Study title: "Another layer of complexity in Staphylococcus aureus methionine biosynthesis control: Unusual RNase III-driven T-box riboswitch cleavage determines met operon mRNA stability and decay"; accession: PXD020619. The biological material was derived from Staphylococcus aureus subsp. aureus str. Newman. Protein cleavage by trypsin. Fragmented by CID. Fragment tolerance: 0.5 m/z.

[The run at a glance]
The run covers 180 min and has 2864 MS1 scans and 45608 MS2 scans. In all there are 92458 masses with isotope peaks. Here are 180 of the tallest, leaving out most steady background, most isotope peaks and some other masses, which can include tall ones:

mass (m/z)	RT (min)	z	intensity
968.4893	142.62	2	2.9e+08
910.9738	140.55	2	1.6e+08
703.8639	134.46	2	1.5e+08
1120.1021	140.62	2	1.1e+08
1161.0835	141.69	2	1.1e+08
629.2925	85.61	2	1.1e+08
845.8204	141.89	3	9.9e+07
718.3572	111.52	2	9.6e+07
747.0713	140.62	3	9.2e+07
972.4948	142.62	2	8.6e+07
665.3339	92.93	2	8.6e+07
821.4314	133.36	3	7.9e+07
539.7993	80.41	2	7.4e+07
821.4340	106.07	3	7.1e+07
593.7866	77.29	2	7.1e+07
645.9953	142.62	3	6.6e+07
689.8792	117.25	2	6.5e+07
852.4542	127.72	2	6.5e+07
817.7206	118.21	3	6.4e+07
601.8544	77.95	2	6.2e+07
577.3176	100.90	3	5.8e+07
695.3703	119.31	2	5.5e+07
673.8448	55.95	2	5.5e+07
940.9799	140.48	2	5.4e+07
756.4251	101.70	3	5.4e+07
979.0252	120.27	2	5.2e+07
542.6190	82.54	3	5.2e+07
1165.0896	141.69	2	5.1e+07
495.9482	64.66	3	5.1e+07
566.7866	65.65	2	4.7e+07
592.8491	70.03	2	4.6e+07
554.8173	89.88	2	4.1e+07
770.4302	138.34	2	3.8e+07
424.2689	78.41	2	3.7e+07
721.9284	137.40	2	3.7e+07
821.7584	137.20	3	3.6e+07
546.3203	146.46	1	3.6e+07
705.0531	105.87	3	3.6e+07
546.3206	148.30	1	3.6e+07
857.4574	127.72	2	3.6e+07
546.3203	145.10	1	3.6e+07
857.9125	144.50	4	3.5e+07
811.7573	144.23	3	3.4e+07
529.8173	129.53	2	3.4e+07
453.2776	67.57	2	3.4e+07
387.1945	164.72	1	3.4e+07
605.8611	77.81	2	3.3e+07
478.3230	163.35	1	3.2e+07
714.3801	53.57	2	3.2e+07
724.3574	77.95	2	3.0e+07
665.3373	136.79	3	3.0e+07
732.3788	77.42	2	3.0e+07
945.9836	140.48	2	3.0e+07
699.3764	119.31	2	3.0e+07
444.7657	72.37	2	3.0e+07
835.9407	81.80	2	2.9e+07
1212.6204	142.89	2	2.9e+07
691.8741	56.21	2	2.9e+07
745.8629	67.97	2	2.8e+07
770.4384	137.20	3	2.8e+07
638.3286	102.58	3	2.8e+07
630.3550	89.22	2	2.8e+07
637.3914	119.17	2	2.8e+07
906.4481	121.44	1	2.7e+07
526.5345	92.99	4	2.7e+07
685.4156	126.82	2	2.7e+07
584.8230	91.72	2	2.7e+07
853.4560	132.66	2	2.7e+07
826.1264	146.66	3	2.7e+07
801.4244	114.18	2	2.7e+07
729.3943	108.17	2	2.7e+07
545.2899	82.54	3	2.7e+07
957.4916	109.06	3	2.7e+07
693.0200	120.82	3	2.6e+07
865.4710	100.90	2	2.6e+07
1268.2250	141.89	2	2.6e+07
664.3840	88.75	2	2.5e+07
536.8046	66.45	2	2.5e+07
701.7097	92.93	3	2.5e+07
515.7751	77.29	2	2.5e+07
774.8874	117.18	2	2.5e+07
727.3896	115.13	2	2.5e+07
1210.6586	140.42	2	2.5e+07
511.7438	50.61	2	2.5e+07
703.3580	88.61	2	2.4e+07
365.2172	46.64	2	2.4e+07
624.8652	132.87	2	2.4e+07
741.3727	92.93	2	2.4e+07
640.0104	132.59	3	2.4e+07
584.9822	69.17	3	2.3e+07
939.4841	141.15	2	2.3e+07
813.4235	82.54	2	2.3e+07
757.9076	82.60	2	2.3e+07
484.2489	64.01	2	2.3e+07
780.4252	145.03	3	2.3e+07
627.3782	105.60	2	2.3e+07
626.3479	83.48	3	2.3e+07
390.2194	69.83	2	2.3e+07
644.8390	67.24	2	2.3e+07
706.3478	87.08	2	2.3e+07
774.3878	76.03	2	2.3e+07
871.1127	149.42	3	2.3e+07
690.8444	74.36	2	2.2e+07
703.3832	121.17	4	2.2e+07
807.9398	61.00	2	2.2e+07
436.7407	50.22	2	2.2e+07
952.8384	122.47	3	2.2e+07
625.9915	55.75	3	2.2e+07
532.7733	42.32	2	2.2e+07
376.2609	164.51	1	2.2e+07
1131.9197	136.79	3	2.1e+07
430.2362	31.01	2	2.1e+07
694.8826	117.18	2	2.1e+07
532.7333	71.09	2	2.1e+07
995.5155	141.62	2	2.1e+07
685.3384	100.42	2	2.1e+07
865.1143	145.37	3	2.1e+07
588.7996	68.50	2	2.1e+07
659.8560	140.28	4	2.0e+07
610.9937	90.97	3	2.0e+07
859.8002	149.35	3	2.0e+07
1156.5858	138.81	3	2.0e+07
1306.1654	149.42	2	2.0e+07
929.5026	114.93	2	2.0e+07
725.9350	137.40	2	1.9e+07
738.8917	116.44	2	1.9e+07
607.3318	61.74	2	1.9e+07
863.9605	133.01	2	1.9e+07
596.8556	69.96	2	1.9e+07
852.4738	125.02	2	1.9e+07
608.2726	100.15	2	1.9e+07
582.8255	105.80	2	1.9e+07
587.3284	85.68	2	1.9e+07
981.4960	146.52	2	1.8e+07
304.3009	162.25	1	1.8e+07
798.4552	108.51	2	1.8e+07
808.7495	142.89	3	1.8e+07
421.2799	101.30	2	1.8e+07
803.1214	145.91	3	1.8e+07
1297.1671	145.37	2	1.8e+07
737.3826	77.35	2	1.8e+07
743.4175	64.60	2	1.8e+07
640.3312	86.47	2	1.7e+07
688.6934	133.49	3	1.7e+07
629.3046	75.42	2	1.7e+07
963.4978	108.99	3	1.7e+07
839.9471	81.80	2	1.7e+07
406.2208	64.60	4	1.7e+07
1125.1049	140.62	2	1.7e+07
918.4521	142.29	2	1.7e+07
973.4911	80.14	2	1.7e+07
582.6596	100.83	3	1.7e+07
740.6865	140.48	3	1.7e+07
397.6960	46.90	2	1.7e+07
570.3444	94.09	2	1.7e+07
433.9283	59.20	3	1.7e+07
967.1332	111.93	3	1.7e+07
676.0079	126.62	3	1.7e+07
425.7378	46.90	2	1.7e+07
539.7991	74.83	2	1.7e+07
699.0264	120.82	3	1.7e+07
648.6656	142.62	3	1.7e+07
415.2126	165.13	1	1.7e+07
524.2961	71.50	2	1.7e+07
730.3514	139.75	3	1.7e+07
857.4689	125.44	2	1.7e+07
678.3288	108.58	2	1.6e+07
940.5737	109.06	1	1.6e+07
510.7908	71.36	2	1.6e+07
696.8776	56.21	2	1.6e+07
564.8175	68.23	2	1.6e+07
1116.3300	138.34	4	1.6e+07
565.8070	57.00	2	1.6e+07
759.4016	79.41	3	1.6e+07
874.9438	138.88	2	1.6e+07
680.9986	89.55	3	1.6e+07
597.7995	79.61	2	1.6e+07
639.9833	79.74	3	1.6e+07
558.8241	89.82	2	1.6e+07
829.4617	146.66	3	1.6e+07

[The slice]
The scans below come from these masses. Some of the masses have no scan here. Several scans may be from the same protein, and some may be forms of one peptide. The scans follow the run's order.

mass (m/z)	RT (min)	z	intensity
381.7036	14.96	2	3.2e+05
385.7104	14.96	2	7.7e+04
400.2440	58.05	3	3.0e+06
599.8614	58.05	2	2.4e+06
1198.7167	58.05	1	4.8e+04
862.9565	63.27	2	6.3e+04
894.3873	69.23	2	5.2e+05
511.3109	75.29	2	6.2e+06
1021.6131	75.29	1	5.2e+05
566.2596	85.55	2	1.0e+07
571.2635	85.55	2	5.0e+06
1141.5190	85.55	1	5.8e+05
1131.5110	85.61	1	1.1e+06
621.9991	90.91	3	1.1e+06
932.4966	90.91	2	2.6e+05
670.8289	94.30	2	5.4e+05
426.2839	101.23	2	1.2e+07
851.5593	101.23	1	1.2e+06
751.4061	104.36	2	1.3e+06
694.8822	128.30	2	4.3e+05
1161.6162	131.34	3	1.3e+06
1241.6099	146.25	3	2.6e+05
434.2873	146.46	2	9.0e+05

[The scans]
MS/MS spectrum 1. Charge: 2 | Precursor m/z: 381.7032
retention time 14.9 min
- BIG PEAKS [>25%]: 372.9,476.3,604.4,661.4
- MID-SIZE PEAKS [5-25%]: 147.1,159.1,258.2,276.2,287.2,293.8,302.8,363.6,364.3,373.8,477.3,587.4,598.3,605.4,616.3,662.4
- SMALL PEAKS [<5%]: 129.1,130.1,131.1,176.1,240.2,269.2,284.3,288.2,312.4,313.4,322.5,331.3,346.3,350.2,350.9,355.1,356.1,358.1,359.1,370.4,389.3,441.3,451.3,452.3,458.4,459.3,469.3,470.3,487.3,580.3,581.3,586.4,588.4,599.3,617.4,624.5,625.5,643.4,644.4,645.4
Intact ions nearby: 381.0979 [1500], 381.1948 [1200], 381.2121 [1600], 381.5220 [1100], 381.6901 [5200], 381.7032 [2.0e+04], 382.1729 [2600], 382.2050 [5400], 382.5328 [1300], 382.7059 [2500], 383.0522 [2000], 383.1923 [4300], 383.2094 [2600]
Interpreted peaks: y1-18 at 129.1; y1-17 at 130.1; a2 at 131.1; y1 at 147.1; b2 at 159.1; y2-18 at 258.2; y2 at 276.2; b3 at 287.2; y5-18^2 at 293.8; y5^2 at 302.8; y6^2 at 331.3; prec-18^2 at 372.9; y3 at 389.3; b5-18 at 469.3; y4 at 476.3; y4 M+1 at 477.3; b5 at 487.3; y5-18 at 586.4; y5-17 at 587.4; b6-18 at 598.3; y5 at 604.4; y5 M+1 at 605.4; b6 at 616.3; b6 M+1 at 617.4; y6-17 at 644.4; y6-17 M+1 at 645.4; y6 at 661.4; y6 M+1 at 662.4
Match: TGQSIEK (confidence 99%)
From: ATP-dependent Clp protease proteolytic subunit (clpP, A6QF76)

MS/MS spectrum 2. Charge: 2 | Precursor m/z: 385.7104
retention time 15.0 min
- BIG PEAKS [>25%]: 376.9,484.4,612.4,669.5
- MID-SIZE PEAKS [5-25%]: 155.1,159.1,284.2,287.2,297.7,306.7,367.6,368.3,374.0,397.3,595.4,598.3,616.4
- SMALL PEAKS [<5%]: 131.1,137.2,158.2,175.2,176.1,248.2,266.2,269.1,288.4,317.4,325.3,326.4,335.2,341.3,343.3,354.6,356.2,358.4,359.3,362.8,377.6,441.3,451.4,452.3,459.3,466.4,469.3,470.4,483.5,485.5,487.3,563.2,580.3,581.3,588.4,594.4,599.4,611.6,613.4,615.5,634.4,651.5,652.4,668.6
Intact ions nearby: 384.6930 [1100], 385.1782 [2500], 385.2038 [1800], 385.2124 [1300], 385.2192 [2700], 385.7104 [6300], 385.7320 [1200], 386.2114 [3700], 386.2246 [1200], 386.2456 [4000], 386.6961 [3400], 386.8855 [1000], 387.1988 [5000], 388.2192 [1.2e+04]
Compared with scan 1, the neutral mass is about 8.01 Da heavier. Recurring here: scan 1's b2, b3 and b6. Moved by the same mass: scan 1's y1 to 155.1, y2 to 284.2, y3 to 397.3, y4 to 484.4, y5 to 612.4.
Interpreted peaks: a2 at 131.1; y1-18 at 137.2; y1 at 155.1; b2 at 159.1; y2-18 at 266.2; y2 at 284.2; b3 at 287.2; y5^2 at 306.7; y6^2 at 335.2; b4-18 at 356.2; prec-18^2 at 376.9; y3 at 397.3; b5-18 at 469.3; b5-18 M+1 at 470.4; y4 at 484.4; y4 M+1 at 485.5; y5-18 at 594.4; y5-17 at 595.4; b6-18 at 598.3; y5 at 612.4; y5 M+1 at 613.4; b6 at 616.4; y6-17 at 652.4; y6 at 669.5
Match: TGQSIEK(+8.01) (confidence 99%)
From: ATP-dependent Clp protease proteolytic subunit (clpP, A6QF76)

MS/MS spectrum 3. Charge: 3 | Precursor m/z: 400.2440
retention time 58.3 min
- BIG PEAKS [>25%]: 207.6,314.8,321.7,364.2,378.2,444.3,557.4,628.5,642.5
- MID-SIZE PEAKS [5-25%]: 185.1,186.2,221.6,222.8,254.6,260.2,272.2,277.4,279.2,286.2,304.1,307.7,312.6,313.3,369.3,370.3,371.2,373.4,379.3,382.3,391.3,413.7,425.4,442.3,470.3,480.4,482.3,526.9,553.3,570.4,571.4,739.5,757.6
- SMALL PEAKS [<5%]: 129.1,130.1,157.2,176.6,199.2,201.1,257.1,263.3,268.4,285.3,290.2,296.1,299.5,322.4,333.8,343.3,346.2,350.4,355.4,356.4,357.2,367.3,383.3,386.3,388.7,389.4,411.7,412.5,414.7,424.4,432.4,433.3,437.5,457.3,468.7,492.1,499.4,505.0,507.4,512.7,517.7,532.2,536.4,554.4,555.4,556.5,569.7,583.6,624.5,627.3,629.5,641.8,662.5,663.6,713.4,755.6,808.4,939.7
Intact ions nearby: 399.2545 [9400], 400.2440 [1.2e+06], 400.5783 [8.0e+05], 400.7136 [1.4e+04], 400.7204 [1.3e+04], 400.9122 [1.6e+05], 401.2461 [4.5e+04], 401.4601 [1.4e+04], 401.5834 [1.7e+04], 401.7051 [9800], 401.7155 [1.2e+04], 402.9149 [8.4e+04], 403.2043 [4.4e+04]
Interpreted peaks: b2 at 186.2; b5^2 at 221.6; y2 at 260.2; a3 at 272.2; b6-18^2 at 277.4; y5^2 at 279.2; b6^2 at 286.2; y6^2 at 314.8; b7^2 at 321.7; y3-17 at 356.4; b8-18^2 at 369.3; y3 at 373.4; b8^2 at 378.2; b9^2 at 413.7; b5 at 442.3; y4 at 444.3; b10^2 at 470.3; y10^2 at 507.4; b11^2 at 526.9; b6-18 at 553.3; b6-18 M+1 at 554.4; y5 at 557.4; b6 or y11^2 at 571.4; y6 at 628.5; y6 M+1 at 629.5; b7 at 642.5; y7-18 at 739.5; b8 at 755.6; y7 at 757.6
Match: GKNAAEAIAILK (confidence 99%)
From: Large ribosomal subunit protein uL22 (rplV, A6QJ87)

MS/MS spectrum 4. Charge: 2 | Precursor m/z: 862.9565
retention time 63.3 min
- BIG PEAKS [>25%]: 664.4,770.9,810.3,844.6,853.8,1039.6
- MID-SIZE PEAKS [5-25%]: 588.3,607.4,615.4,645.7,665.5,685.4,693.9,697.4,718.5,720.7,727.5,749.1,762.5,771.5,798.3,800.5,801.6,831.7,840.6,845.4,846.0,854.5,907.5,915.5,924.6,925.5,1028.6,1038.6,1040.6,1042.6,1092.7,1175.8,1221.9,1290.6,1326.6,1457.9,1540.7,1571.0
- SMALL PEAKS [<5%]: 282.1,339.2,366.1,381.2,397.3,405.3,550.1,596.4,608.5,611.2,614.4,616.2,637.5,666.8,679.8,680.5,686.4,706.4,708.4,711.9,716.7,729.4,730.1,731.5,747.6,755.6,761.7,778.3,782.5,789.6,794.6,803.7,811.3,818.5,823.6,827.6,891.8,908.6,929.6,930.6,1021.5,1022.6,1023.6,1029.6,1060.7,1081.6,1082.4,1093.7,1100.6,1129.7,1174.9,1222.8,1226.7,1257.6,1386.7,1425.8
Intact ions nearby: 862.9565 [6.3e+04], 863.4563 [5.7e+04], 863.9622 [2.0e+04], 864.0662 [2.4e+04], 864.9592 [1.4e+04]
Interpreted peaks: y3 at 339.2; y10^2 at 588.3; y5 at 596.4; b6 at 686.4; b12^2 at 693.9; y6 at 697.4; y12^2 at 727.5; y13^2 at 770.9; b7-18 at 782.5; b7 at 800.5; b7 M+1 at 801.6; y7 at 810.3; y7 M+1 at 811.3; prec-18^2 at 853.8; y8-18 at 907.5; b8 at 915.5; y8 at 925.5; b9 at 1028.6; b9 M+1 at 1029.6; y9 at 1039.6; y9 M+1 at 1040.6; b10 at 1129.7; y10 at 1175.8; b11 at 1257.6; y11 at 1290.6; b12 at 1386.7; b13 at 1457.9; y13 at 1540.7
Match: AISYDK(+8.01)NDITQEAIK(+8.01) (confidence 99%)
From: Uncharacterized protein (NWMN_1374, A0A0H3KCT4)

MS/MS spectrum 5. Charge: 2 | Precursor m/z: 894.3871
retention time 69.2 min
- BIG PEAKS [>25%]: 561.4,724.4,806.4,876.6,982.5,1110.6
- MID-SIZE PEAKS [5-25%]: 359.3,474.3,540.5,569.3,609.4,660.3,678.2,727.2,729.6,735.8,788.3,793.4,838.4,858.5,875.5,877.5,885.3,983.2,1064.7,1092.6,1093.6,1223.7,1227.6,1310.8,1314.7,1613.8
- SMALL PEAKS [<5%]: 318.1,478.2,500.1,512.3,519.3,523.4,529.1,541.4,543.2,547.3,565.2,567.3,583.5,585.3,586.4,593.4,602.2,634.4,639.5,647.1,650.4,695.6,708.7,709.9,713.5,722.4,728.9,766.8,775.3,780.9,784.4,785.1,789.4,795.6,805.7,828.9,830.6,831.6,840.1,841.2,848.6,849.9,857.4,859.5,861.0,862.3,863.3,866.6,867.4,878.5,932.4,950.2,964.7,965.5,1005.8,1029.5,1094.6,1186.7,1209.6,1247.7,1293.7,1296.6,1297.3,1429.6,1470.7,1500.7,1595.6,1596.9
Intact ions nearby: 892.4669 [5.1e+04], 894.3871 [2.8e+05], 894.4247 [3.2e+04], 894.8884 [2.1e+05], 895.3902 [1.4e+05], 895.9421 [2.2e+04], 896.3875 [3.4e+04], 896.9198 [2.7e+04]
Interpreted peaks: b3 at 318.1; y3 at 359.3; y4 at 474.3; b4 at 478.2; b5-18 at 547.3; y5 at 561.4; b5 at 565.2; a6 at 650.4; b6-18 at 660.3; b6 at 678.2; y6 at 724.4; y13^2 at 735.8; b7-18 at 788.3; y14^2 at 793.4; b7 at 806.4; y15^2 at 828.9; y7 at 838.4; b8-18 at 875.5; prec-18^2 at 885.3; b9-18 at 932.4; y9-17 at 965.5; y9 at 982.5; b10 at 1064.7; y10-18 at 1092.6; y10-17 at 1093.6; y10-17 M+1 at 1094.6; y10 at 1110.6; b11-18 at 1209.6; y11 at 1223.7; b11 at 1227.6; y12-17 at 1293.7; b12-18 at 1296.6; y12 at 1310.8; b12 at 1314.7; b13 at 1429.6; y13 at 1470.7; b14 at 1500.7; b15 at 1613.8
Match: MADC(+57.02)SLQSGNYSDAIR (confidence 99%)
From: Uncharacterized protein (NWMN_1374, A0A0H3KCT4)

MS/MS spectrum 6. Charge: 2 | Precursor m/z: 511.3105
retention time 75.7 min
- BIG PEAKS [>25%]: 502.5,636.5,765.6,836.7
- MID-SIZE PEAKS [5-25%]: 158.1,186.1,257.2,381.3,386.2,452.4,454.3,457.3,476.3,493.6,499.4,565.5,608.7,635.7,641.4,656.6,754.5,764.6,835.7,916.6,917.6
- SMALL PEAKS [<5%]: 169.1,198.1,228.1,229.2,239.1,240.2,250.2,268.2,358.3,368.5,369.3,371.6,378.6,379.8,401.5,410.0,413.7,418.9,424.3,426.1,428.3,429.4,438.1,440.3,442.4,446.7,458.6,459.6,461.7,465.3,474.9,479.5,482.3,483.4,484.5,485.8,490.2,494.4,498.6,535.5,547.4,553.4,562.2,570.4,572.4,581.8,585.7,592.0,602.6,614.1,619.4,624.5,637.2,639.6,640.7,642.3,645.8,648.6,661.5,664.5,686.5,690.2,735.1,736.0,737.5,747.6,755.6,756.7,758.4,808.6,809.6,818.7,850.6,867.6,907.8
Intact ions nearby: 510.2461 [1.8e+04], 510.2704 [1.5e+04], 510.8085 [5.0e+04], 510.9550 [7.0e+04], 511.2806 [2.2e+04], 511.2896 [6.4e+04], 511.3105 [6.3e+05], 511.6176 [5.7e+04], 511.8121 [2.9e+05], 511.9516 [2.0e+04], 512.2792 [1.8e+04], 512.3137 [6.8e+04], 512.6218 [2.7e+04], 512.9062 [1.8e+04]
Interpreted peaks: a2 at 158.1; b2-17 at 169.1; b2 at 186.1; a3 at 229.2; b3-17 at 240.2; b3 at 257.2; y2 at 268.2; y3 at 381.3; b4 at 386.2; y8^2 at 418.9; b5-17 at 440.3; y4 at 452.4; b5 at 457.3; prec-18^2 at 502.5; b6-17 at 553.4; y5 at 565.5; b6 at 570.4; y6 at 636.5; b7 at 641.4; b7 M+1 at 642.3; b8-17 at 737.5; b8 at 754.5; b8 M+1 at 755.6; y7 at 765.6; y8-18 at 818.7; y8 at 836.7; b9-17 at 850.6; b9 at 867.6
Match: NAAEAIAILK(+8.01) (confidence 99%)
From: Large ribosomal subunit protein uL22 (rplV, A6QJ87)

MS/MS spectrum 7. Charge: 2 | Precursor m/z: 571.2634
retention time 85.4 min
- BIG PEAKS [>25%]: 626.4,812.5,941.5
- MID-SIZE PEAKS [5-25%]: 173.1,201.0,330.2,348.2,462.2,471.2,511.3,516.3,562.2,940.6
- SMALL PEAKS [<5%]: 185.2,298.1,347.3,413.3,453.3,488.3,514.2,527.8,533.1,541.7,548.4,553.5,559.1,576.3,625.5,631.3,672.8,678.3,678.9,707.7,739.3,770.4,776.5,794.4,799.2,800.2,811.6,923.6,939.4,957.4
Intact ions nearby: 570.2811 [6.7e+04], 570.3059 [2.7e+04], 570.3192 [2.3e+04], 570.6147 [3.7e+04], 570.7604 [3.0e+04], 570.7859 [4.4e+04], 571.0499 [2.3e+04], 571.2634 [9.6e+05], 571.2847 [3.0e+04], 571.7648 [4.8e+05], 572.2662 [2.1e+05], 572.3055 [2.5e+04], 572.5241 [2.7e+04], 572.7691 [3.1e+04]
Interpreted peaks: a2 at 173.1; y1 at 185.2; b2 at 201.0; b3 at 330.2; y2 at 348.2; y6^2 at 471.2; a4 at 488.3; y3 at 511.3; b4 at 516.3; y7^2 at 527.8; prec-18^2 at 562.2; y4 at 626.4; b5 at 631.3; y5 at 812.5; y6-18 at 923.6; b7-18 at 939.4; y6 at 941.5; b7 at 957.4
Match: SIEWDYYR(+10.01) (confidence 99%)
From: Glutamine synthetase (glnA, P0A040)

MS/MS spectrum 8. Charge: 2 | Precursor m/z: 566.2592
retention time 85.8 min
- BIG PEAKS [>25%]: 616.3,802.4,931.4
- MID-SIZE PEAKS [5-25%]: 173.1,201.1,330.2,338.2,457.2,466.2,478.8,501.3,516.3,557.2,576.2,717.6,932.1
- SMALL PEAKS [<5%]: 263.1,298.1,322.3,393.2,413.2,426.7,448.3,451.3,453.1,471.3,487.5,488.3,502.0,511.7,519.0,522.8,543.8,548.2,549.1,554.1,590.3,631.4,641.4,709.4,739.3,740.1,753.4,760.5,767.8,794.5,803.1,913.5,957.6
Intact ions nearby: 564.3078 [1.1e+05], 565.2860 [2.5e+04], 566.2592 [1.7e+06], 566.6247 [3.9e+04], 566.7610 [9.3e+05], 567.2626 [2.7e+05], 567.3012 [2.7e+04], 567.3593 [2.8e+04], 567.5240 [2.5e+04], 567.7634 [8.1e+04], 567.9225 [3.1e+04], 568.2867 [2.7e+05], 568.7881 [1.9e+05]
Against scan 7, the neutral mass is about 10.01 Da lighter. The peaks in common include scan 7's b2, b3, b4 and b5. Moved by the same mass: that scan's y2 to 338.2, y3 to 501.3, y4 to 616.3, y5 to 802.4, y6 to 931.4.
Interpreted peaks: a2 at 173.1; b2 at 201.1; b3 at 330.2; y2 at 338.2; y6-18^2 at 457.2; y6^2 at 466.2; a4 at 488.3; y3 at 501.3; b4 at 516.3; y7^2 at 522.8; prec-18^2 at 557.2; y4 at 616.3; b5 at 631.4; y5 at 802.4; y6-18 at 913.5; y6 at 931.4
Match: SIEWDYYR (confidence 99%)
From: Glutamine synthetase (glnA, P0A040)

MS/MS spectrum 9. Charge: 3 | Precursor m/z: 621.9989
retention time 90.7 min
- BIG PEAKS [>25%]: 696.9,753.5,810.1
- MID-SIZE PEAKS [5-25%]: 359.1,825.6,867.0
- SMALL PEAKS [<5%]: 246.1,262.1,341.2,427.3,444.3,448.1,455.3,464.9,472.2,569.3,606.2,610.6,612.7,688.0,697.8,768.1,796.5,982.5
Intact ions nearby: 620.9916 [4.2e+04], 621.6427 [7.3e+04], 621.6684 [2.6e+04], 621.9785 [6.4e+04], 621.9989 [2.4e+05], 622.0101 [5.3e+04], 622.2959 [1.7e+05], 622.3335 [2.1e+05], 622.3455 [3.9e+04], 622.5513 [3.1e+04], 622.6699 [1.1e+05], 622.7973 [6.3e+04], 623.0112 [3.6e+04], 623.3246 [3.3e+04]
Interpreted peaks: b2 at 246.1; b3 at 359.1; y7^2 at 427.3; a4 at 444.3; y12^3 at 464.9; b4 at 472.2; b5 at 569.3; y12^2 at 696.9; y13^2 at 753.5; y14^2 at 810.1; y15^2 at 867.0; y8 at 982.5
Match: MNLIPTVIETTNR(+10.01)GER(+10.01) (confidence 90%)
From: ATP-dependent Clp protease proteolytic subunit (clpP, A6QF76)

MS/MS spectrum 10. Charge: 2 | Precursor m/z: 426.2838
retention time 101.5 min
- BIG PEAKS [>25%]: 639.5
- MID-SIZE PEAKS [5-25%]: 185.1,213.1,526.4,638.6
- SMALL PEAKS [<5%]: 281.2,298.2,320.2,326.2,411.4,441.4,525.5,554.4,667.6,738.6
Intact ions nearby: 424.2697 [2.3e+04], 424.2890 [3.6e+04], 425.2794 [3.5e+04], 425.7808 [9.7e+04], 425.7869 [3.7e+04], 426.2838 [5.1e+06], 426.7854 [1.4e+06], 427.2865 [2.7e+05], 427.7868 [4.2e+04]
Interpreted peaks: y1 or a2 at 185.1; b2 at 213.1; y5^2 at 320.2; b3 at 326.2; y3 at 411.4; b4 at 441.4; y4 at 526.4; b5 at 554.4; y5 at 639.5; b6 at 667.6; y6 at 738.6
Match: LVLDLIR(+10.01) (confidence 99%)
From: Large ribosomal subunit protein uL22 (rplV, A6QJ87)

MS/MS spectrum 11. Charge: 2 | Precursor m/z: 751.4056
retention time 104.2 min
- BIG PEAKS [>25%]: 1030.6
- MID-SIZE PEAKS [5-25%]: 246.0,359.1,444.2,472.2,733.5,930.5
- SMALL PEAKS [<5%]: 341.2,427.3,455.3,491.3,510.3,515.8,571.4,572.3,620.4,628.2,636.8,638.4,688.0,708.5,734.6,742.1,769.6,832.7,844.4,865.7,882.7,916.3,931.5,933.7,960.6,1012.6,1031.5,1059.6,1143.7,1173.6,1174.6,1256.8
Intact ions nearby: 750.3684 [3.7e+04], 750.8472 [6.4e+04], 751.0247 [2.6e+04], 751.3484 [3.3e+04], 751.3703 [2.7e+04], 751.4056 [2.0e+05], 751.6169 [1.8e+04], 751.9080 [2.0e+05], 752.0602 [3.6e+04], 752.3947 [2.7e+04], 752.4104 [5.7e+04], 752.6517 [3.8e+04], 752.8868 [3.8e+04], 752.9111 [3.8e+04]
Against scan 9, this peptide measures about 362.18 Da lighter. Recurring here: scan 9's b2, b3 and b4. Moved by the same mass, divided by the ion's charge: that scan's y8 to 620.4 (y5 here), y12^2 to 515.8 (y9^2 here).
Interpreted peaks: b2 at 246.0; b3-18 at 341.2; b3 at 359.1; a4 at 444.2; b4 at 472.2; y9^2 at 515.8; y5 at 620.4; y6 at 733.5; y6 M+1 at 734.6; y9-18 at 1012.6; y9 at 1030.6; y9 M+1 at 1031.5; y10 at 1143.7
Match: MNLIPTVIETTNR (confidence 99%)
From: ATP-dependent Clp protease proteolytic subunit (clpP, A6QF76)

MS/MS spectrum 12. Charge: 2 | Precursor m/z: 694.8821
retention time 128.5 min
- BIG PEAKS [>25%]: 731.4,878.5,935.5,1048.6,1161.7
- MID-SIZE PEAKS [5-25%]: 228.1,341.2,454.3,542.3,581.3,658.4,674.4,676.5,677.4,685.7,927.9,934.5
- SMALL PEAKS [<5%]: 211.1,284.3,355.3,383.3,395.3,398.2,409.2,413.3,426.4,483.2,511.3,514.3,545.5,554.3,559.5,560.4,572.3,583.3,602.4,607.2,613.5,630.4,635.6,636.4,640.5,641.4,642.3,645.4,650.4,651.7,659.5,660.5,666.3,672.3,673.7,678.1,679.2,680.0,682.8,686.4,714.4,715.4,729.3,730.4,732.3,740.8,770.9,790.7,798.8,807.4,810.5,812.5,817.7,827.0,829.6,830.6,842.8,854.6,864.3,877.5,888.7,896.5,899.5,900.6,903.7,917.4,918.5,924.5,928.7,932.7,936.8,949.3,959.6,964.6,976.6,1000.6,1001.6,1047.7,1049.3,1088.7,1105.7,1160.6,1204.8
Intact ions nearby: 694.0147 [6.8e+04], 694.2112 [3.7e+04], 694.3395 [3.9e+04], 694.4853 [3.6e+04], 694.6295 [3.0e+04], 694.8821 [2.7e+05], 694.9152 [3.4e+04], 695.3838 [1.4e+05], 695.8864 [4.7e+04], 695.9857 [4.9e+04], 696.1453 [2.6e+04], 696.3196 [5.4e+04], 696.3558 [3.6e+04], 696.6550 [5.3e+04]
Interpreted peaks: nothing assigned
Match: none found

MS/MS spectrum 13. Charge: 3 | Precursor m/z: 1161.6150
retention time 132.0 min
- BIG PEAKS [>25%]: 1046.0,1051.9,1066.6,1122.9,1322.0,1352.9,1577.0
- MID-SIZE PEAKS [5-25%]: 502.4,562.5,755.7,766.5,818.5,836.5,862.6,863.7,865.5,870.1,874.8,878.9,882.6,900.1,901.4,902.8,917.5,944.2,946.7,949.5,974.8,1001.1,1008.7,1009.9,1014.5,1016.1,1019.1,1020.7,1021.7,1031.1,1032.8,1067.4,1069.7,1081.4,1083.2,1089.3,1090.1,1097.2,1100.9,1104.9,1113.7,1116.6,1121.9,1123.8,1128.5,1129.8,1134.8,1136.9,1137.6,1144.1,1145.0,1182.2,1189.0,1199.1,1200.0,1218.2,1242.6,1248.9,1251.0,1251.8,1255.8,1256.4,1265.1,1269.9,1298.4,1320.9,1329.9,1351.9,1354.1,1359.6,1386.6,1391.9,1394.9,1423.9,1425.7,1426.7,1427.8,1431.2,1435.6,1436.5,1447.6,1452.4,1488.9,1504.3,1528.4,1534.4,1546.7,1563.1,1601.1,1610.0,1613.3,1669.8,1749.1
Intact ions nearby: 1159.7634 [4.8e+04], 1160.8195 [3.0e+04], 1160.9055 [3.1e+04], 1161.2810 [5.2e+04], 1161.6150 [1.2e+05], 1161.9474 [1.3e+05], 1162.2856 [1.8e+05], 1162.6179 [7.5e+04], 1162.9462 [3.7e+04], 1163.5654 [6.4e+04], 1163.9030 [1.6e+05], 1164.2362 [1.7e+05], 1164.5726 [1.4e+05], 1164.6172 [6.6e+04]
Interpreted peaks: y7 at 766.5; y8-17 at 862.6; y8-17 M+1 at 863.7; y9 at 1008.7; b20-18^2 at 1021.7; b10-17 at 1069.7; y10-17 at 1104.9; b22^2 at 1116.6; y10 at 1121.9; y23^2 at 1199.1; y11 at 1251.0; y25^2 at 1320.9; y12 at 1351.9; b15-18 at 1601.1
Match: FALPNAEVMIHQPLGGAQGQATEIEIAANHILK with an M+1 precursor (confidence 30%) / FALPNAEVMIHQPLGGAQGQATEIEIAAN(+0.98)HILK (confidence 15%) / FALPNAEVMIHQPLGGAQ(+0.98)GQATEIEIAANHILK (confidence 5%) / FALPNAEVMIHQPLGGAQGQ(+0.98)ATEIEIAANHILK (confidence 5%)
From: ATP-dependent Clp protease proteolytic subunit (clpP, A6QF76), if the peptide is right

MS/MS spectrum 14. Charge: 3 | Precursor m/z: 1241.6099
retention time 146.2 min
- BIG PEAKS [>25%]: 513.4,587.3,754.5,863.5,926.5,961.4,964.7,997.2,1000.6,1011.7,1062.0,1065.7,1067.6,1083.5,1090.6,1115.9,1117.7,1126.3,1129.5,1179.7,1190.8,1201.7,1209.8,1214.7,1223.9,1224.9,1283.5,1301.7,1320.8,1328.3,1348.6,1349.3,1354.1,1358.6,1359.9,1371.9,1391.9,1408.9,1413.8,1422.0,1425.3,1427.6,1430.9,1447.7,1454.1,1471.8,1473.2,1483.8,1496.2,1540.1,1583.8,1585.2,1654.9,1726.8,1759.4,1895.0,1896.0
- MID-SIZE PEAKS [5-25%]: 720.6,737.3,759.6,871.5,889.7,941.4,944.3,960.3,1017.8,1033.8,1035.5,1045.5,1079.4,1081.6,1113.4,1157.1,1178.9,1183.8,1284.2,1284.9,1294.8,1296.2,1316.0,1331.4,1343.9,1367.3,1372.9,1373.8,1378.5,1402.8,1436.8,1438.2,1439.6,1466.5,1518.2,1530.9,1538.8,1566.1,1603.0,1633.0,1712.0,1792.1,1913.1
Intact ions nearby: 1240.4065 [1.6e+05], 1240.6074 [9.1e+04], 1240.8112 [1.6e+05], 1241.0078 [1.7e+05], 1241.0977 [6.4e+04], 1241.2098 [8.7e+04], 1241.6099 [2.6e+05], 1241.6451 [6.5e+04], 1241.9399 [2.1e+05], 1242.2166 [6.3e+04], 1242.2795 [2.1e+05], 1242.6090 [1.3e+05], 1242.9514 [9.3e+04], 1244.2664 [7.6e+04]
Interpreted peaks: b17^2 at 1011.7; b9 at 1083.5; b19^2 at 1126.3; b20^2 at 1190.8; y20^2 at 1214.7; b21^2 at 1283.5; y22^2 at 1320.8; y11 at 1343.9; b24^2 at 1425.3; y24^2 at 1427.6; y25^2 at 1496.2
Match: FIEDIDHVNPDEVRVEDIDEWIGLLDQLEEK (confidence 90%)
From: Uncharacterized protein (NWMN_1768, A0A0H3KDM7)

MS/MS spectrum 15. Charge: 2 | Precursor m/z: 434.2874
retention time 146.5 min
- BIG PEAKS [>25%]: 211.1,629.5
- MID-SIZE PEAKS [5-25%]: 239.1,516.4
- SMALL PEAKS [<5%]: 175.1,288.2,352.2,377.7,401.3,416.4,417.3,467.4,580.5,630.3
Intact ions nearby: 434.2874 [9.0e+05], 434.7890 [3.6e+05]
Interpreted peaks: y1 at 175.1; a2 at 211.1; b2 at 239.1; y2 at 288.2; b3 at 352.2; y3 at 401.3; b4 at 467.4; y4 at 516.4; b5 at 580.5; y5 at 629.5; y5 M+1 at 630.3
Match: (+26.02)-LVLDLIR (confidence 70%)
From: Large ribosomal subunit protein uL22 (rplV, A6QJ87), if the peptide is right

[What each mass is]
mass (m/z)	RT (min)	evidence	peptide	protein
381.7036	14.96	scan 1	TGQSIEK	clpP
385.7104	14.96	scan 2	TGQSIEK(+8.01)	clpP
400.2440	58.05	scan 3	GKNAAEAIAILK	rplV
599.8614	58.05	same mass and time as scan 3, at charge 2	GKNAAEAIAILK	rplV
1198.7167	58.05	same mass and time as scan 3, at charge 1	GKNAAEAIAILK	rplV
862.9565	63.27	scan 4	AISYDK(+8.01)NDITQEAIK(+8.01)	Uncharacterized protein (A0A0H3KCT4)
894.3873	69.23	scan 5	MADC(+57.02)SLQSGNYSDAIR	Uncharacterized protein (A0A0H3KCT4)
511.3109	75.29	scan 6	NAAEAIAILK(+8.01)	rplV
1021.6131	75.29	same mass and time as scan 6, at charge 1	NAAEAIAILK(+8.01)	rplV
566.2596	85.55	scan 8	SIEWDYYR	glnA
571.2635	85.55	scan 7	SIEWDYYR(+10.01)	glnA
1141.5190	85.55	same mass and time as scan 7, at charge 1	SIEWDYYR(+10.01)	glnA
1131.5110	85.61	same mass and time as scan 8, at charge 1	SIEWDYYR	glnA
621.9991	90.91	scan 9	MNLIPTVIETTNR(+10.01)GER(+10.01)	clpP
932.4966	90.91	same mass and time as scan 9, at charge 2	MNLIPTVIETTNR(+10.01)GER(+10.01)	clpP
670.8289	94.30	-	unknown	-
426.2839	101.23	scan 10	LVLDLIR(+10.01)	rplV
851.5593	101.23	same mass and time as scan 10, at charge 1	LVLDLIR(+10.01)	rplV
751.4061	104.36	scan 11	MNLIPTVIETTNR	clpP
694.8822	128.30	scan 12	unknown	-
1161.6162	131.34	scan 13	FALPNAEVMIHQPLGGAQGQATEIEIAANHILK with an M+1 precursor (only a guess)	clpP, if the peptide is right
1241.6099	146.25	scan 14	FIEDIDHVNPDEVRVEDIDEWIGLLDQLEEK	Uncharacterized protein (A0A0H3KDM7)
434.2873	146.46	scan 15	(+26.02)-LVLDLIR (uncertain)	rplV, if the peptide is right

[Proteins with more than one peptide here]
- Scans 1, 2, 9 and 11: 3 peptides of ATP-dependent Clp protease proteolytic subunit (clpP, A6QF76). These scans cover residues 1-16 and 158-164 of its 195 residues. Scan 13 may belong here too.
- Scans 3, 6 and 10: 3 peptides of Large ribosomal subunit protein uL22 (rplV, A6QJ87). These scans cover residues 19-37 of its 117 residues. Scan 15 may belong here too.
- Scans 4 and 5: 2 peptides of Uncharacterized protein (NWMN_1374, A0A0H3KCT4). These scans cover residues 173-188 and 207-221 of its 414 residues.